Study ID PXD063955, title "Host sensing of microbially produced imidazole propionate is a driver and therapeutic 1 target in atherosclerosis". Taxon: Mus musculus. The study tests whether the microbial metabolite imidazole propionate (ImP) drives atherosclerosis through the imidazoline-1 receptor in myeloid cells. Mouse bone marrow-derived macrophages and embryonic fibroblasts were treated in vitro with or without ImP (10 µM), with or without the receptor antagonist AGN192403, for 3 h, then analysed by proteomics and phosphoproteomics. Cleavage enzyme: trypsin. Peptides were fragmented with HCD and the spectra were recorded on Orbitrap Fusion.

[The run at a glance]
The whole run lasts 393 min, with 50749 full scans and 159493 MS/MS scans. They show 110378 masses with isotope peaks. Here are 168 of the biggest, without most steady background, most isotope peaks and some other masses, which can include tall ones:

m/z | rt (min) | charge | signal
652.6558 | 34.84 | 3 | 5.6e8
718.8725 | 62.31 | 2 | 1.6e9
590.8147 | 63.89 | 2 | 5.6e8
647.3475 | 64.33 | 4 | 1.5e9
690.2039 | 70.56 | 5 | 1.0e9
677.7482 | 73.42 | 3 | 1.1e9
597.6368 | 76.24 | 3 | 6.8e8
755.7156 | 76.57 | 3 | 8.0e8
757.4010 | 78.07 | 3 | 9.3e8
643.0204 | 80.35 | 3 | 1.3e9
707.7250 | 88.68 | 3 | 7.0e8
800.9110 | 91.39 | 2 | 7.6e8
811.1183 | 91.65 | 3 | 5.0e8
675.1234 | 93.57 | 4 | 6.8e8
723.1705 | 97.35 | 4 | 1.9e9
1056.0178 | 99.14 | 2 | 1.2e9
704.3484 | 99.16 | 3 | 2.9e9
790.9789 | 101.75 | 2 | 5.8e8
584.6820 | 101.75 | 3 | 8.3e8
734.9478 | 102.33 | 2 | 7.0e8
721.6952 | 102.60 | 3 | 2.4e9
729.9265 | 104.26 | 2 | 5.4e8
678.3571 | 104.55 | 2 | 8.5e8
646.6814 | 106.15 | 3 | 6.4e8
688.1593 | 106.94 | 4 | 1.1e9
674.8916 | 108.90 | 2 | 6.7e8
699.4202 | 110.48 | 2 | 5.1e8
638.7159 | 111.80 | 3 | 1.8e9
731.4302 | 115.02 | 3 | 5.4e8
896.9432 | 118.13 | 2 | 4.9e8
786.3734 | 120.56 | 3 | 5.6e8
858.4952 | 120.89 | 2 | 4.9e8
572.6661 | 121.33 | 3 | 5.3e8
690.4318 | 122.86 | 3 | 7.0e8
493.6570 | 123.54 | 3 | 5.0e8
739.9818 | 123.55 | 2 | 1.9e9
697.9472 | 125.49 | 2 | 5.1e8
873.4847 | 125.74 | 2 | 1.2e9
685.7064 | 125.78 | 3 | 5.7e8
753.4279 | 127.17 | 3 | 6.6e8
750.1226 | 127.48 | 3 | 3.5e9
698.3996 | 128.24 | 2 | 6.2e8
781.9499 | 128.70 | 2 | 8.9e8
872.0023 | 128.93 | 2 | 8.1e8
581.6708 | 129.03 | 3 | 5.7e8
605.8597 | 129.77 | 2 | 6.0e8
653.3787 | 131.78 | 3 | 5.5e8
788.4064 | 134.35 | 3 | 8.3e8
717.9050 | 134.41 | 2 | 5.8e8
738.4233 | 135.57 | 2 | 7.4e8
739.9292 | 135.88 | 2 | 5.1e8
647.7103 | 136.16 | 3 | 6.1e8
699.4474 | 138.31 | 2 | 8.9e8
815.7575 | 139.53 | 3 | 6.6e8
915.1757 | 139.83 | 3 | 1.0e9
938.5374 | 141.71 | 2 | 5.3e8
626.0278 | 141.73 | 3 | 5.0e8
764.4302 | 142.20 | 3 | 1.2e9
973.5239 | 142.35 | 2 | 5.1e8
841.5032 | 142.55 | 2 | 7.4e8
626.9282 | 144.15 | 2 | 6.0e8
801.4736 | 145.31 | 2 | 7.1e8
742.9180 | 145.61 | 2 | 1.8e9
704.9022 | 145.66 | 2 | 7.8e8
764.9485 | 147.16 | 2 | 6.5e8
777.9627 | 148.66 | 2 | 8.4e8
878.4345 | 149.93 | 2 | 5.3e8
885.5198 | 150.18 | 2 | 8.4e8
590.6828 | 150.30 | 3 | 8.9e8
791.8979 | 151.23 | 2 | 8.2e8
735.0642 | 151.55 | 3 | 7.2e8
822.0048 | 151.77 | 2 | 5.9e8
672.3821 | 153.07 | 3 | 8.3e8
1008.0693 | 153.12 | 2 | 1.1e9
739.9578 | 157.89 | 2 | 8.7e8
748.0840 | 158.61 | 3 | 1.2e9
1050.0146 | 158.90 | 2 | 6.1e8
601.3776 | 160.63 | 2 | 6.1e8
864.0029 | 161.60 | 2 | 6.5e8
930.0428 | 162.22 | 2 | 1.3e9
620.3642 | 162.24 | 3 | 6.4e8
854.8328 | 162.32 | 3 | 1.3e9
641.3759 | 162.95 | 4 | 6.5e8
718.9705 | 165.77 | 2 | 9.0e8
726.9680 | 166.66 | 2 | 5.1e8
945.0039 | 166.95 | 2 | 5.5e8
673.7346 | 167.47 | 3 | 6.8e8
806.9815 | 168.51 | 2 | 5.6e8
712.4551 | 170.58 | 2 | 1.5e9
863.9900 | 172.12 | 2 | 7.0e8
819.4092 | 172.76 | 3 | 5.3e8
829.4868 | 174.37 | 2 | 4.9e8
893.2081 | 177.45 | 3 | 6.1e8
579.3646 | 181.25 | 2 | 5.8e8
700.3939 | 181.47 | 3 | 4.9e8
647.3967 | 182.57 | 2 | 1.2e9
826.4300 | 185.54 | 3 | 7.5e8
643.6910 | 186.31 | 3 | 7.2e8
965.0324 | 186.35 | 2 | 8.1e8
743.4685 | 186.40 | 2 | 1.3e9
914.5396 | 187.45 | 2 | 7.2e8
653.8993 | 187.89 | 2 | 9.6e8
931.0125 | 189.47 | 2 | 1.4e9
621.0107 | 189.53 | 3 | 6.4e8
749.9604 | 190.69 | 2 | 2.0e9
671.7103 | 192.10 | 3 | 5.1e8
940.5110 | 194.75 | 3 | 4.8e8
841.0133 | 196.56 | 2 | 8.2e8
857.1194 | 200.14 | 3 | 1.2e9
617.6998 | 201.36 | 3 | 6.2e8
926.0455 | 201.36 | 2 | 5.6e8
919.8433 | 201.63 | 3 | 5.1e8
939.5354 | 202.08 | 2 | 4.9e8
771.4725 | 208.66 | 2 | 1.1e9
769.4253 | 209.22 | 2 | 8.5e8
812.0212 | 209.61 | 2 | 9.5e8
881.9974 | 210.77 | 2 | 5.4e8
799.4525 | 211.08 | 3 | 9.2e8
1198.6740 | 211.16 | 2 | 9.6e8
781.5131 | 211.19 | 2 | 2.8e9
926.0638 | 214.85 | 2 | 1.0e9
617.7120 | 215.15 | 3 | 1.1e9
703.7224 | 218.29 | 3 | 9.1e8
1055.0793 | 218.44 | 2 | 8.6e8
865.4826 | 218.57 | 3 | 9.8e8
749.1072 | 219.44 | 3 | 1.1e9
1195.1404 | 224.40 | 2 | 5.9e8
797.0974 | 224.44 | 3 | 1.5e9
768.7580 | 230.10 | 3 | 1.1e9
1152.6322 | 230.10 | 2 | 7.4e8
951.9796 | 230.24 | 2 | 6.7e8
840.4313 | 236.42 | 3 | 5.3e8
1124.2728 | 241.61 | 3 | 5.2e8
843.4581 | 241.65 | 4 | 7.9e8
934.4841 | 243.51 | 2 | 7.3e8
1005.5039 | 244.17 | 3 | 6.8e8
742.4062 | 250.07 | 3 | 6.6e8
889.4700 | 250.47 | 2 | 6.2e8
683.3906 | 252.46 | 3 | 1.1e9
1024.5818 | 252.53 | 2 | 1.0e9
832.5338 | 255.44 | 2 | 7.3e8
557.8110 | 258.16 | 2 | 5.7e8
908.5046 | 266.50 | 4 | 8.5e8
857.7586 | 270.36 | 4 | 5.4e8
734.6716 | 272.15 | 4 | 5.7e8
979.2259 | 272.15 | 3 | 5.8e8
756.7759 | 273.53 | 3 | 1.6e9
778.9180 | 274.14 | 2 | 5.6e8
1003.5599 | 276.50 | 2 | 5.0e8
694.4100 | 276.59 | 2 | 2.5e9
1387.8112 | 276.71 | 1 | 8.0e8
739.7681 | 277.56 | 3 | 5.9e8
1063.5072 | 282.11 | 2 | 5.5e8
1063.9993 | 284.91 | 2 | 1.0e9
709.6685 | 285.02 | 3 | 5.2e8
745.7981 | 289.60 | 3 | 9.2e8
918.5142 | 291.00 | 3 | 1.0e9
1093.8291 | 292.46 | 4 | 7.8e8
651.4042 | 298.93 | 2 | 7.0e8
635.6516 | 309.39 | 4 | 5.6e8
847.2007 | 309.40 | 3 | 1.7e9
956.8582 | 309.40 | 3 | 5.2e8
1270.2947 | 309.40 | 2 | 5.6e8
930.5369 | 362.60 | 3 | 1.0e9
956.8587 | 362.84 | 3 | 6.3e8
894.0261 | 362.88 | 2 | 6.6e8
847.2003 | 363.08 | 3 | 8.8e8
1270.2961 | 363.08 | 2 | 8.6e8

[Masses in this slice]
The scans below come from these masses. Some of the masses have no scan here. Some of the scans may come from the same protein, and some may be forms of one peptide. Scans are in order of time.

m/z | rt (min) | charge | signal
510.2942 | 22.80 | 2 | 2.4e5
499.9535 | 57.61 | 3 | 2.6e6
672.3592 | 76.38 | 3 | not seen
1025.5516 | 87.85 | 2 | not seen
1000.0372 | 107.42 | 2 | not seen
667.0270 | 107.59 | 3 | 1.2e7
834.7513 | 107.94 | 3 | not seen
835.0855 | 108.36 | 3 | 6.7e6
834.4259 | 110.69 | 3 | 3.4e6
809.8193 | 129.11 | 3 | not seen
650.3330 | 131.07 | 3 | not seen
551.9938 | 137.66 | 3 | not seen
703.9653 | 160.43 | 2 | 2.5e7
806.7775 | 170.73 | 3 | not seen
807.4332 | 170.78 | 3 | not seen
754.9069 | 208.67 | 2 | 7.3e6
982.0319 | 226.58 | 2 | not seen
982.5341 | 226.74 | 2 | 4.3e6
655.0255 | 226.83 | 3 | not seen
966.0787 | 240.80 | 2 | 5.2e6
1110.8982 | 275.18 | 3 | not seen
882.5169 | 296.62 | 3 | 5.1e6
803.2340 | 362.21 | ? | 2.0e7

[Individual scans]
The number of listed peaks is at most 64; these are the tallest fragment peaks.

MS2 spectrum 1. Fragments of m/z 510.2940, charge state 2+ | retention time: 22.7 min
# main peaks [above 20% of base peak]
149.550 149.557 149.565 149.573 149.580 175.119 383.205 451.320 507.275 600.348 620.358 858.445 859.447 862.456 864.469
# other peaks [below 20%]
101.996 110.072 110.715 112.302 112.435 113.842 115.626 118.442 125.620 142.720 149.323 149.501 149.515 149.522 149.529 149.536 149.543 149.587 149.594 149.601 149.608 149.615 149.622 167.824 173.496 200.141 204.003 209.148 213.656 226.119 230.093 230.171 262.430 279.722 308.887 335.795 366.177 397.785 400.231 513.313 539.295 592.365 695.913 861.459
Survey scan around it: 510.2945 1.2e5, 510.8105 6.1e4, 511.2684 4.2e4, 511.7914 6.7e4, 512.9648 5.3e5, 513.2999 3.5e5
Call: unassigned

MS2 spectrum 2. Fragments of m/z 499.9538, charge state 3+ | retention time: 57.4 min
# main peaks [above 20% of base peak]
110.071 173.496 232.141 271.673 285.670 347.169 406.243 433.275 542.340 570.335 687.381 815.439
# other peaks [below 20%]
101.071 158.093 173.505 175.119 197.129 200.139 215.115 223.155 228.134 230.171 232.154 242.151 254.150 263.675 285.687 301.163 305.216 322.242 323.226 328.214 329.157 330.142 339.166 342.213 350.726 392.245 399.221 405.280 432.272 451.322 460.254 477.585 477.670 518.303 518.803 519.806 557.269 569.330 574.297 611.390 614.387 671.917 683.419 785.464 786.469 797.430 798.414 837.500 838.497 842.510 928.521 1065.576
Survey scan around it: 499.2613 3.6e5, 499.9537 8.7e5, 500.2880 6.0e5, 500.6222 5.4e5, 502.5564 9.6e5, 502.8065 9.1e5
Call: (tmtpro)-QHIQINLN(deam)GR [firm, 99%]
Fragment ions:
232.141 → y2
433.275 → b1
110.071 → immonium H
570.335 → b2
285.670 → b2++
406.243 → b4++
815.439 → y7
687.381 → y6
542.340 → a2
347.169 → y3
574.297 → y5
342.213 → b3++
175.119 → y1
798.414 → y7-NH3
928.521 → y8
405.280 → a1
330.142 → y3-NH3
305.216 → whole tag
158.093 → y1-NH3
519.806 → b6++
242.151 → int IQ
1065.576 → y9
460.254 → y4
215.115 → y2-NH3
683.419 → b3
557.269 → y5-NH3
329.157 → y3-H2O
101.071 → immonium Q
200.139 → int IN-CO
228.134 → int IN

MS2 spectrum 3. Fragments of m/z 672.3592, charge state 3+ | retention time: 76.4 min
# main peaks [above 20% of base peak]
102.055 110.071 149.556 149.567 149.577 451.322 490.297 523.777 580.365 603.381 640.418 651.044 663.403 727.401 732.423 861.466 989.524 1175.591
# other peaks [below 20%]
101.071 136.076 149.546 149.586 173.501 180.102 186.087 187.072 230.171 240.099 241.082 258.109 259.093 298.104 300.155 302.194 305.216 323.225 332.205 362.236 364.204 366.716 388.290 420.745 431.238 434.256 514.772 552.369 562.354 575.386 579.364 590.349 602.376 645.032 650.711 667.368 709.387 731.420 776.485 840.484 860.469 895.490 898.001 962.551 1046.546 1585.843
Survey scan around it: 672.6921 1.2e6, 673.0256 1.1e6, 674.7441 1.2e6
Call: (tmtpro)-GQIEEQGELM(ox)EK(tmtpro) [firm, 99%]
Fragment ions:
451.322 → y1
603.381 → b3
732.423 → b4
490.297 → b2
580.365 → y2
861.466 → b5
727.401 → y3
663.403 → y3-CH4SO
1175.591 → b8
102.055 → immonium E
989.524 → b6
1046.546 → b7
332.205 → y3-CH4SO++
305.216 → whole tag
364.204 → y3++
562.354 → y2-H2O
240.099 → int EQ-H2O
101.071 → immonium Q
575.386 → a3
840.484 → y4
962.551 → y6-CH4SO
362.236 → b1
258.109 → int EQ
776.485 → y4-CH4SO
187.072 → int GE
259.093 → int EE
709.387 → y3-H2O
420.745 → y4++
186.087 → int QG
241.082 → int EE-H2O
300.155 → int GEL

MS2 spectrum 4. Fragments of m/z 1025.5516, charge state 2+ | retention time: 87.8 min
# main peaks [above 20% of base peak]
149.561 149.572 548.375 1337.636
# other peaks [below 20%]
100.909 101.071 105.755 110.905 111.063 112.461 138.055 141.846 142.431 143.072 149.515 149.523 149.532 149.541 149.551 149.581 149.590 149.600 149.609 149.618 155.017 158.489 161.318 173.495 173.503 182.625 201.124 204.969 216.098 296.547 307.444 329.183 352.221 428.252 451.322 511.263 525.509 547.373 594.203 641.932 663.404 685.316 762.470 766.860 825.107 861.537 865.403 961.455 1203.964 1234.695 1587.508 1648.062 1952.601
Call: LSQVSDSVSGQTVVDPK(tmtpro) [firm, 99%]
Fragment ions:
548.375 → y2
663.404 → y3
762.470 → y4
329.183 → b3
1234.695 → y9
101.071 → immonium Q
451.322 → y1
861.537 → y5
428.252 → b4
201.124 → b2

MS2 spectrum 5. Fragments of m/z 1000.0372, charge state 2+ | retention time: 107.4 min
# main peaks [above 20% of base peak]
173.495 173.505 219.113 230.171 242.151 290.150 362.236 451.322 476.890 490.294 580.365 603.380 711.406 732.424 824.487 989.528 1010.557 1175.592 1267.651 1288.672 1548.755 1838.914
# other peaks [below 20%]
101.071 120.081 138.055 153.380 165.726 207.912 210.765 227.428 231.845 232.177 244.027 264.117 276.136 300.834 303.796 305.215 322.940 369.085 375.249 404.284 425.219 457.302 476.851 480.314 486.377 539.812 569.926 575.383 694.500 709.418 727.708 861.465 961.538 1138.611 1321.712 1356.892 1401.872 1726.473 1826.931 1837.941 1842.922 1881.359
Against scan 3, the neutral mass is about 16.00 Da lighter. Recurring here: that scan's b2, b3, b4, b5, b6, b8, y1 and y2. Shifted by that mass: that scan's y3 to 711.406, y4 to 824.487.
Call: (tmtpro)-GQIEEQGELMEK(tmtpro) [firm, 99%]
Fragment ions:
1175.592 → b8
451.322 → y1
490.294 → b2
1010.557 → y6
603.380 → b3
1288.672 → b9
580.365 → y2
824.487 → y4
732.424 → b4
1548.755 → b11
989.528 → b6
362.236 → b1
711.406 → y3
1267.651 → y8
861.465 → b5
575.383 → a3
305.215 → whole tag
1138.611 → y7
101.071 → immonium Q

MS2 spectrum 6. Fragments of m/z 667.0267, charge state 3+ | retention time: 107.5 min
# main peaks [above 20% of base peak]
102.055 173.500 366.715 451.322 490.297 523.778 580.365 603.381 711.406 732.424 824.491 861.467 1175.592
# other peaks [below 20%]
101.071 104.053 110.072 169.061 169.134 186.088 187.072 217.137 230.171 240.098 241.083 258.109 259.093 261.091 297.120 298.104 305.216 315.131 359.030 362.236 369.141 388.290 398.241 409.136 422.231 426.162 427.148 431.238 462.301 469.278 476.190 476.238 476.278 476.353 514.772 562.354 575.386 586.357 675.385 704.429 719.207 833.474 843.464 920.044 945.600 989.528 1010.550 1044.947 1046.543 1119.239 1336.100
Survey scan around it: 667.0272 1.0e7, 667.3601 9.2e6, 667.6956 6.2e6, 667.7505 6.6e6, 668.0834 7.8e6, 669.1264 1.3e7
The same neutral mass as scan 5, in a different charge state and at about the same time. Shared peaks include that scan's b5, b6, b8, y1, y2, y3, y4 and y6.
Call: (tmtpro)-GQIEEQGELMEK(tmtpro) [firm, 99%]
Fragment ions:
580.365 → y2
732.424 → b4
603.381 → b3
490.297 → b2
451.322 → y1
711.406 → y3
861.467 → b5
102.055 → immonium E
824.491 → y4
1175.592 → b8
562.354 → y2-H2O
187.072 → int GE
575.386 → a3
989.528 → b6
305.216 → whole tag
259.093 → int EE
240.098 → int EQ-H2O
1010.550 → y6
241.083 → int EE-H2O
315.131 → int EQG
297.120 → int EQG-H2O
258.109 → int EQ
362.236 → b1
186.088 → int QG
462.301 → a2
586.357 → b3-NH3
833.474 → a5
261.091 → int ME
104.053 → immonium M
704.429 → a4
1046.543 → b7
101.071 → immonium Q
169.061 → int GE-H2O
843.464 → b5-H2O

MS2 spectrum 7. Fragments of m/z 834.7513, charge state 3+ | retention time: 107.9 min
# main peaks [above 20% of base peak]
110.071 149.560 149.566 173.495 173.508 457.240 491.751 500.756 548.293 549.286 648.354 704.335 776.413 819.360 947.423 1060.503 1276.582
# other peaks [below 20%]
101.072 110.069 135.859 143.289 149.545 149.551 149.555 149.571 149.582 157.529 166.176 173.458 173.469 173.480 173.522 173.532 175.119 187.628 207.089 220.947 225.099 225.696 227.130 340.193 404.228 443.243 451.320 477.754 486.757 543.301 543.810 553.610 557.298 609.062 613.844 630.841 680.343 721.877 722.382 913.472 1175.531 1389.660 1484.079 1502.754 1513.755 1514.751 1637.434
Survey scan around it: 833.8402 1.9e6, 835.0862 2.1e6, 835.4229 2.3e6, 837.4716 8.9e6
Call: (tmtpro)-EDVQHSIITDLQN(deam)GNEQTR [firm, 99%]
Fragment ions:
491.751 → b6-H2O++
500.756 → b6++
776.413 → b4
704.335 → y6
548.293 → b7-H2O++
110.071 → immonium H
549.286 → b2
1276.582 → y11
457.240 → b5++
1060.503 → y9
819.360 → y7
648.354 → b3
947.423 → y8
913.472 → b5
557.298 → b7++
1389.660 → y12
1175.531 → y10
722.382 → b10++ M+1
1502.754 → y13
404.228 → y3
175.119 → y1
207.089 → int HS-H2O
613.844 → b8++
721.877 → b10++
225.099 → int HS
101.072 → immonium Q

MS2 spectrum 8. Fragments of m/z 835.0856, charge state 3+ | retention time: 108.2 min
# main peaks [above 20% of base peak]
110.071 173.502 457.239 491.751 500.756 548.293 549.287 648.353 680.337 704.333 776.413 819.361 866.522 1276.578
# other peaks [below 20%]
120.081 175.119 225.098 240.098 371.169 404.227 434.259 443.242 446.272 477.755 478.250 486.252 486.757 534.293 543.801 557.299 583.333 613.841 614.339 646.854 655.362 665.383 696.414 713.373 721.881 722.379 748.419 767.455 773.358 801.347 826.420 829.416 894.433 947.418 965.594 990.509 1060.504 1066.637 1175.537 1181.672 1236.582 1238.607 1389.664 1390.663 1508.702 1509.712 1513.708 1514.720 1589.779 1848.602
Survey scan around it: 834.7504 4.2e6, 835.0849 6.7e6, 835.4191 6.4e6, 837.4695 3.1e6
Call: (tmtpro)-EDVQHSIITDLQN(deam)GNEQTR via the M+1 peak [good, 90%]
Fragment ions:
776.413 → b4
500.756 → b6++
491.751 → b6-H2O++
110.071 → immonium H
704.333 → y6
549.287 → b2
548.293 → b7-H2O++
819.361 → y7
457.239 → b5++
648.353 → b3
1276.578 → y11
1060.504 → y9
175.119 → y1
1390.663 → y12 M+1
947.418 → y8
1389.664 → y12
722.379 → b10++ M+1
721.881 → b10++
434.259 → b1
1175.537 → y10
557.299 → b7++
225.098 → int HS
614.339 → b8++ M+1
404.227 → y3
748.419 → a4
801.347 → y7-H2O
655.362 → b9-H2O++
613.841 → b8++
1589.779 → y14

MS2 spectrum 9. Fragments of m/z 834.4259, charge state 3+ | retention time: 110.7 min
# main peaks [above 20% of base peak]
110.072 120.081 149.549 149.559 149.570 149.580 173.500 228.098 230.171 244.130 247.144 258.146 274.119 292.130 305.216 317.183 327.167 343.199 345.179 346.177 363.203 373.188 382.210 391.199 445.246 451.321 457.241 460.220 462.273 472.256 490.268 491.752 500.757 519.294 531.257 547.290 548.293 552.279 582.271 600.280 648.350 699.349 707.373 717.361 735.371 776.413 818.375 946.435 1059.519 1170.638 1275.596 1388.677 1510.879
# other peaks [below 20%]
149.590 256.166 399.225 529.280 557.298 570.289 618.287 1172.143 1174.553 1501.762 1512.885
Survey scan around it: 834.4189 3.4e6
Relative to scan 7, this peptide measures about 0.98 Da lighter. Recurring here: that scan's b3, b4, b5++, b6++ and b7++. Shifted by that mass: scan 7's y7 to 818.375, y8 to 946.435, y9 to 1059.519, y10 to 1174.553, y11 to 1275.596.
Call: (tmtpro)-EDVQHSIITDLQNGNEQTR [firm, 99%]
Fragment ions:
500.757 → b6++
776.413 → b4
491.752 → b6-H2O++
457.241 → b5++
548.293 → b7-H2O++
1275.596 → y11
110.072 → immonium H
1059.519 → y9
1388.677 → y12
946.435 → y8
305.216 → whole tag
648.350 → b3
818.375 → y7
557.298 → b7++
1501.762 → y13
1174.553 → y10

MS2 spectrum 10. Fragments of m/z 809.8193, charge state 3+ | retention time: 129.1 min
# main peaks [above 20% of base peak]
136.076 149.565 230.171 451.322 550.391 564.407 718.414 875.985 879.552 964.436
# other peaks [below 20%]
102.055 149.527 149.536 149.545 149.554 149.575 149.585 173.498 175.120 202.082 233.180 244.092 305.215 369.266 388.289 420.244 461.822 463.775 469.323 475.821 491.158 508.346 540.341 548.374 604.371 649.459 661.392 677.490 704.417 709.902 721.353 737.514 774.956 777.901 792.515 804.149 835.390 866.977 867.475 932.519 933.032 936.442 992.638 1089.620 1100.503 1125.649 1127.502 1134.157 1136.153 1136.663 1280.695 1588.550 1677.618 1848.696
Call: (tmtpro)-K(tmtpro)NVEQNNLSDLIK(tmtpro) [firm, 99%]
Fragment ions:
451.322 → y1
718.414 → b7++
879.552 → y5
875.985 → b10++
564.407 → y2
774.956 → b8++
604.371 → b5++
677.490 → y3
792.515 → y4
540.341 → b4++
305.215 → whole tag
804.149 → p-NH3+++
709.902 → b7-NH3++
661.392 → b6++
867.475 → b10-NH3++
369.266 → b1++
992.638 → y6
102.055 → immonium E
866.977 → b10-H2O++
737.514 → b1
475.821 → b3++
Likely also present: (tmtpro)-DWDNEYC(cam)SNEC(cam)VVK(tmtpro)/3 at m/z 809.38, with y2 550.391, y3 649.459, b3 721.353, b4 835.390, b5 964.436, b6 1127.502

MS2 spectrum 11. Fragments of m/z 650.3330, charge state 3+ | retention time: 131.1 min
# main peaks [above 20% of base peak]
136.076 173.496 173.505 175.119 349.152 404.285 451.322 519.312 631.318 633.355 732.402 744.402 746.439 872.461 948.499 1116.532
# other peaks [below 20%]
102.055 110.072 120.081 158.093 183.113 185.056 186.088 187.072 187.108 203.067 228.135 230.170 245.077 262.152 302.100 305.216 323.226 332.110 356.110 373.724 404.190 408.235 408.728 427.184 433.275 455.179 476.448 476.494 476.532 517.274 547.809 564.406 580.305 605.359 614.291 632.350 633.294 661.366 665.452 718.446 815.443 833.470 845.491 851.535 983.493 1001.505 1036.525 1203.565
Call: (tmtpro)-VDNLSDEGALNINDR [firm, 99%]
Fragment ions:
633.355 → b3
872.461 → y8
519.312 → b2
744.402 → y6
631.318 → y5
175.119 → y1
746.439 → b4
404.285 → b1
948.499 → b6
1116.532 → y10
815.443 → y7
1001.505 → y9
517.274 → y4
833.470 → b5
404.190 → y3
614.291 → y5-NH3
1203.565 → y11
158.093 → y1-NH3
245.077 → int DE
718.446 → a4
305.216 → whole tag
302.100 → int DEG
983.493 → y9-H2O
228.135 → int NL
102.055 → immonium E
187.072 → int EG
203.067 → int SD
332.110 → int SDE
605.359 → a3
185.056 → int SD-H2O

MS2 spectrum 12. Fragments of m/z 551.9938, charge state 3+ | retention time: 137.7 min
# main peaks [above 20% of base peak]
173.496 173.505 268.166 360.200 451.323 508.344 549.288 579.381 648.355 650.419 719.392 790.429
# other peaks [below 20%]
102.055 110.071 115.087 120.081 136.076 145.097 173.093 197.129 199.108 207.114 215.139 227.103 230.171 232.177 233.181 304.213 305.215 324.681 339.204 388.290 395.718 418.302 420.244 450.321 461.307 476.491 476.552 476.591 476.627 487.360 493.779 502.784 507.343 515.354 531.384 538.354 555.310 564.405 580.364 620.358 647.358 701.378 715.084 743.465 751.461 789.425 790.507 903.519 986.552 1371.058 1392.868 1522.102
Call: (tmtpro)-N(deam)EVAALTAAGK(tmtpro) [firm, 99%]
Fragment ions:
790.429 → b5
508.344 → y2
719.392 → b4
579.381 → y3
451.323 → y1
648.355 → b3
650.419 → y4
549.288 → b2
197.129 → int LT-H2O
420.244 → b1
305.215 → whole tag
903.519 → b6
102.055 → immonium E
751.461 → y5
173.093 → int TA
620.358 → a3
986.552 → b7-H2O
215.139 → int LT
145.097 → int TA-CO
701.378 → b4-H2O

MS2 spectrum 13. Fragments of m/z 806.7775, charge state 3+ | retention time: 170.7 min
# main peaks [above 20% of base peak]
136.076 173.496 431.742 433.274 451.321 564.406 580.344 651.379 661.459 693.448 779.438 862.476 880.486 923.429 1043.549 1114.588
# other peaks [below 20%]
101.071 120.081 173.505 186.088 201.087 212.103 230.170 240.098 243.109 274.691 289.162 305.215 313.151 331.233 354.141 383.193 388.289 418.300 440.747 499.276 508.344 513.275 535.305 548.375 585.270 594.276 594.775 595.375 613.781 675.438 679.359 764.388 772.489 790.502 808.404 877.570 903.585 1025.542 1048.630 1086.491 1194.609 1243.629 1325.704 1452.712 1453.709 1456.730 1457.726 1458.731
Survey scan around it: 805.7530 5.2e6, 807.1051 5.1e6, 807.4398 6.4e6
Call: (tmtpro)-TEGSEDYTGATVIEPLK(tmtpro) [good, 90%]
Fragment ions:
451.321 → y1
136.076 → immonium Y
661.459 → y3
564.406 → y2
923.429 → b6
305.215 → whole tag
1086.491 → b7
903.585 → y5
808.404 → b5
790.502 → y4
331.233 → y3++
535.305 → b2
772.489 → y4-H2O
679.359 → b4

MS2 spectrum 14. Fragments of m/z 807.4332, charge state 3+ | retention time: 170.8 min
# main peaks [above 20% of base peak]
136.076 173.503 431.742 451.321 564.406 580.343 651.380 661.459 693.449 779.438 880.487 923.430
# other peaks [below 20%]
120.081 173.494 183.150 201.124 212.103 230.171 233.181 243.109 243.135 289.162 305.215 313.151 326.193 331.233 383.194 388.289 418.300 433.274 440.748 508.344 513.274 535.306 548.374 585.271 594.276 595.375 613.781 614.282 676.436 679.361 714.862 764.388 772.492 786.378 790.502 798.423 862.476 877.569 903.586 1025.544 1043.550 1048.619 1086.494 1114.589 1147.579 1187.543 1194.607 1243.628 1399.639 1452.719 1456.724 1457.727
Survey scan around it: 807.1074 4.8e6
Call: (tmtpro)-TEGSEDYTGATVIEPLK(tmtpro) via the M+2 peak [firm, 99%]
Fragment ions:
451.321 → y1
661.459 → y3
923.430 → b6
136.076 → immonium Y
564.406 → y2
1086.494 → b7
305.215 → whole tag
903.586 → y5
331.233 → y3++
772.492 → y4-H2O
1187.543 → b8
790.502 → y4
535.306 → b2
679.361 → b4

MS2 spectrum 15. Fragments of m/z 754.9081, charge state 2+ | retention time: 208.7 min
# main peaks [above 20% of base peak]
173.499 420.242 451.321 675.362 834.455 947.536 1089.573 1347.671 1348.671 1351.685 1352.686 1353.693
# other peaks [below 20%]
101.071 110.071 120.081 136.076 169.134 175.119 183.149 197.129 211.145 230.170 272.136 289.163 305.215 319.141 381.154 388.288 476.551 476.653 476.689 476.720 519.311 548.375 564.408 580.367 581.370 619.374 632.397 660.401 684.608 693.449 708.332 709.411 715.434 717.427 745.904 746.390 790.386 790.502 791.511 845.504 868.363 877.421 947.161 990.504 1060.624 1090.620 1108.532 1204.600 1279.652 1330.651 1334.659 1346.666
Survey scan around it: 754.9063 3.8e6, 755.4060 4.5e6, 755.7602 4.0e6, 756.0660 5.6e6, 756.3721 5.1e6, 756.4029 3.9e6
Call: (tmtpro)-DVISDLLC(cam)NR [firm, 99%]
Fragment ions:
675.362 → y5
1089.573 → y9
834.455 → b5
420.242 → b1
947.536 → b6
990.504 → y8
632.397 → b3
519.311 → b2
1060.624 → b7
175.119 → y1
745.904 → p-H2O++
790.386 → y6
305.215 → whole tag
746.390 → p-NH3++
289.163 → y2
272.136 → y2-NH3
877.421 → y7

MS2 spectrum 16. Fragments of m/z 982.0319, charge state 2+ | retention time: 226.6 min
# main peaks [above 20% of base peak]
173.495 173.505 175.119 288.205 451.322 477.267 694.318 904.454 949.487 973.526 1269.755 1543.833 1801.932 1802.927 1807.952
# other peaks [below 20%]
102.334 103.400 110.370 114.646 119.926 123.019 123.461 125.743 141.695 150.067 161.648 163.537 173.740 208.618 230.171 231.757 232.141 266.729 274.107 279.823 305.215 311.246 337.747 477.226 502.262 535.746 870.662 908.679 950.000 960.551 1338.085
Call: (tmtpro)-DNC(cam)PLVANLVTSSLR [good, 90%]
Fragment ions:
1269.755 → y12
175.119 → y1
1543.833 → y14
904.454 → b5
694.318 → b3
973.526 → p-NH3++
288.205 → y2
960.551 → y9
305.215 → whole tag

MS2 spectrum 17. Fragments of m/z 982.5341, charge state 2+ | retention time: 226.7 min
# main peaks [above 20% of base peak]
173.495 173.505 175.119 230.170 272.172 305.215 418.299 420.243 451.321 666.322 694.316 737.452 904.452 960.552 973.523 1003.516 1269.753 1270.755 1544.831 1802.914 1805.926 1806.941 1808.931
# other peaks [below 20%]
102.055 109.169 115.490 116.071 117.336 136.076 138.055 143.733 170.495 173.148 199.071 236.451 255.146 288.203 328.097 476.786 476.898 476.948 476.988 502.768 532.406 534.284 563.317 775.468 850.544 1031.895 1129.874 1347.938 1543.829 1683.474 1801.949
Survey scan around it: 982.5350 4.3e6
Call: (tmtpro)-DNC(cam)PLVANLVTSSLR via the M+1 peak [firm, 99%]
Fragment ions:
1544.831 → y14 M+1
175.119 → y1
1270.755 → y12 M+1
1269.753 → y12
305.215 → whole tag
420.243 → b1
694.316 → b3
960.552 → y9
666.322 → a3
973.523 → p-NH3++
1003.516 → b6
904.452 → b5
775.468 → y7
563.317 → y5
1543.829 → y14
288.203 → y2
534.284 → b2

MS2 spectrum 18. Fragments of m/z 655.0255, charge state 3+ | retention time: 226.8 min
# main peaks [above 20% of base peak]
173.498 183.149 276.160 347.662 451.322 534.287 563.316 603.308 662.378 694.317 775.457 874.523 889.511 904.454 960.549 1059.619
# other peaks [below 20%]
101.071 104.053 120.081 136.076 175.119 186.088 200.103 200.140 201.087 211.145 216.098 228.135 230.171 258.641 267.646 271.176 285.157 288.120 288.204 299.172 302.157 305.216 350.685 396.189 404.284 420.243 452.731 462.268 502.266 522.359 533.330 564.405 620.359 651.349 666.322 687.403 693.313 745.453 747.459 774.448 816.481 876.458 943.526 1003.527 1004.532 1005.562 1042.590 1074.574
The same neutral mass as scan 16, at another charge and at about the same time. Shared peaks include scan 16's b3, b5, y1, y2 and y9.
Call: (tmtpro)-DNC(cam)PLVANLVTSSLR [firm, 99%]
Fragment ions:
694.317 → b3
960.549 → y9
904.454 → b5
1059.619 → y10
563.316 → y5
889.511 → y8
183.149 → int PL-CO
534.287 → b2
420.243 → b1
666.322 → a3
175.119 → y1
943.526 → y9-NH3
876.458 → a5
299.172 → int ANL
462.268 → y4
305.216 → whole tag
186.088 → int AN
211.145 → int PL
200.140 → int NL-CO
228.135 → int NL
285.157 → int VAN
1042.590 → y10-NH3
271.176 → y2-NH3
288.204 → y2
1004.532 → b6 M+1
1003.527 → b6

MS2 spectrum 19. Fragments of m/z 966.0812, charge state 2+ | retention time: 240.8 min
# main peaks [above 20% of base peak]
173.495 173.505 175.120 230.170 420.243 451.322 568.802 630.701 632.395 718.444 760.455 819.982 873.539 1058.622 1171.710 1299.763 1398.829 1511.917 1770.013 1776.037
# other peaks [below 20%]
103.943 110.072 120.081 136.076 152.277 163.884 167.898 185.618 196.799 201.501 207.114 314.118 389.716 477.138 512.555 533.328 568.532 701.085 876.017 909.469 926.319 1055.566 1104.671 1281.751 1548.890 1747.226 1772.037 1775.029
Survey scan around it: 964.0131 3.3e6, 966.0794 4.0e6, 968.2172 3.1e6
Call: (tmtpro)-DLVQLPVVTSSTIVR [good, 90%]
Fragment ions:
1058.622 → y10
760.455 → b4
420.243 → b1
632.395 → b3
873.539 → b5
1299.763 → y12
1171.710 → y11
1511.917 → y14
1398.829 → y13
175.120 → y1
1281.751 → y12-H2O
533.328 → b2

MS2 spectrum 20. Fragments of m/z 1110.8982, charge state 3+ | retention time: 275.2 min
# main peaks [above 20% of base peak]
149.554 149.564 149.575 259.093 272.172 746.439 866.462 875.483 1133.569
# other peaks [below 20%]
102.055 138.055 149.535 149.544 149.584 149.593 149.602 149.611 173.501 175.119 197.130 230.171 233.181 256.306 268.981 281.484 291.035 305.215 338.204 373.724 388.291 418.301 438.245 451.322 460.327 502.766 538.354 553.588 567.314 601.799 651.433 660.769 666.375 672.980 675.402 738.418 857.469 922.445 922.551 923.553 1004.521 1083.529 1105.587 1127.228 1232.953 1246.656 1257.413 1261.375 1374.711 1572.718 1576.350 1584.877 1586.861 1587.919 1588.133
Call: (tmtpro)-LQEAEEELQLPPEGTVGGQFSTADIDPR [good, 90%]
Fragment ions:
272.172 → y2
1133.569 → b7
875.483 → b5
746.439 → b4
1246.656 → b8
1374.711 → b9
1004.521 → b6
675.402 → b3
305.215 → whole tag
857.469 → b5-H2O
922.445 → y18++
418.301 → b1
175.119 → y1
102.055 → immonium E

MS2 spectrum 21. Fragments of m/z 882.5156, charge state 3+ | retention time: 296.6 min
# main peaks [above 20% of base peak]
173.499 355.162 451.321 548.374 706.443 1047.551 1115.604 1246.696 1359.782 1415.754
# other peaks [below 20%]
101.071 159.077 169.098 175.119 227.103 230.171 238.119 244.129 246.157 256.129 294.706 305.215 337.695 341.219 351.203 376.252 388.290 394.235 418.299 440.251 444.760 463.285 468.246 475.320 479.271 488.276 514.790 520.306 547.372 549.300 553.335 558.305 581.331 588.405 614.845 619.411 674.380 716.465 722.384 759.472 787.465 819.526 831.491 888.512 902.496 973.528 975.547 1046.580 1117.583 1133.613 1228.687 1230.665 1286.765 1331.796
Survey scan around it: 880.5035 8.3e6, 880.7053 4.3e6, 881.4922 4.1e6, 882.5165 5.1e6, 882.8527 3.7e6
Call: (tmtpro)-LGLQDGSASLLPEQLLSAPK(tmtpro) [firm, 99%]
Fragment ions:
548.374 → y2
1359.782 → b11
355.162 → int PEQ
706.443 → y4
1246.696 → b10
451.321 → y1
1115.604 → b9-H2O
619.411 → y3
468.246 → int LPEQ
588.405 → b3
1133.613 → b9
716.465 → b4
831.491 → b5
1228.687 → b10-H2O
1046.580 → b8
819.526 → y5
227.103 → int PE
418.299 → b1
305.215 → whole tag
256.129 → int SAP
1286.765 → y9
975.547 → b7
238.119 → int SAP-H2O
1331.796 → a11
888.512 → b6
101.071 → immonium Q
169.098 → int AP
475.320 → b2
159.077 → int SA
581.331 → int PEQLL

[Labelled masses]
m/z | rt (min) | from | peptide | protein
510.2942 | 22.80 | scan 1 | unlabelled | -
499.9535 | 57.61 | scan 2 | (tmtpro)-QHIQINLN(deam)GR | Mettl16
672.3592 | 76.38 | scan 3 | (tmtpro)-GQIEEQGELM(ox)EK(tmtpro) | Prpf6
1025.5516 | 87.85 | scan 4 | LSQVSDSVSGQTVVDPK(tmtpro) | Prpf6
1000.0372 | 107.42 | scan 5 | (tmtpro)-GQIEEQGELMEK(tmtpro) | Prpf6
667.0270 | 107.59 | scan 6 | (tmtpro)-GQIEEQGELMEK(tmtpro) | Prpf6
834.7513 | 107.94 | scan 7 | (tmtpro)-EDVQHSIITDLQN(deam)GNEQTR | Pold1
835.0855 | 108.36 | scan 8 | (tmtpro)-EDVQHSIITDLQN(deam)GNEQTR via the M+1 peak | Pold1
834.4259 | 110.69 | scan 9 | (tmtpro)-EDVQHSIITDLQNGNEQTR | Pold1
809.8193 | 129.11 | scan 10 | (tmtpro)-K(tmtpro)NVEQNNLSDLIK(tmtpro) | Mettl16
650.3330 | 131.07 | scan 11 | (tmtpro)-VDNLSDEGALNINDR | Sec24a
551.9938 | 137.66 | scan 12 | (tmtpro)-N(deam)EVAALTAAGK(tmtpro) | Atp5f1c
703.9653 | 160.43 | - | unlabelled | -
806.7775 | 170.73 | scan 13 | (tmtpro)-TEGSEDYTGATVIEPLK(tmtpro) | Pold1
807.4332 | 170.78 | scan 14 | (tmtpro)-TEGSEDYTGATVIEPLK(tmtpro) via the M+2 peak | Pold1
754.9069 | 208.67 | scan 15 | (tmtpro)-DVISDLLC(cam)NR | Pold1
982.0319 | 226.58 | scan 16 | (tmtpro)-DNC(cam)PLVANLVTSSLR | Pold1
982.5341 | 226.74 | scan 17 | (tmtpro)-DNC(cam)PLVANLVTSSLR via the M+1 peak | Pold1
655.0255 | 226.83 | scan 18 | (tmtpro)-DNC(cam)PLVANLVTSSLR | Pold1
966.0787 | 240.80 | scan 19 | (tmtpro)-DLVQLPVVTSSTIVR | Sec24a
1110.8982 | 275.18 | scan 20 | (tmtpro)-LQEAEEELQLPPEGTVGGQFSTADIDPR | Pold1
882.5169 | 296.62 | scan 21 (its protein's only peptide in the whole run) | (tmtpro)-LGLQDGSASLLPEQLLSAPK(tmtpro) | Gorab (rests on one peptide)
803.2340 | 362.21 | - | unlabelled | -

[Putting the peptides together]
- Scans 2 and 10: 2 peptides of RNA N(6)-adenosine-methyltransferase METTL16 (Mettl16, Q9CQG2). These scans cover residues 32-41 and 144-156 of its 553 residues.
- Scans 3, 4, 5 and 6: 2 peptides of Pre-mRNA-processing factor 6 (Prpf6, Q91YR7). These scans cover residues 255-271 and 716-727 of its 941 residues.
- Scans 7, 8, 9, 13, 14, 15, 16, 17, 18 and 20: 5 peptides of DNA polymerase delta catalytic subunit (Pold1, P52431). These scans cover residues 49-76, 485-503, 573-589, 833-847 and 864-873 of its 1105 residues.
- Scans 11 and 19: 2 peptides of Protein transport protein Sec24A (Sec24a, Q3U2P1). These scans cover residues 413-427 and 946-960 of its 1090 residues.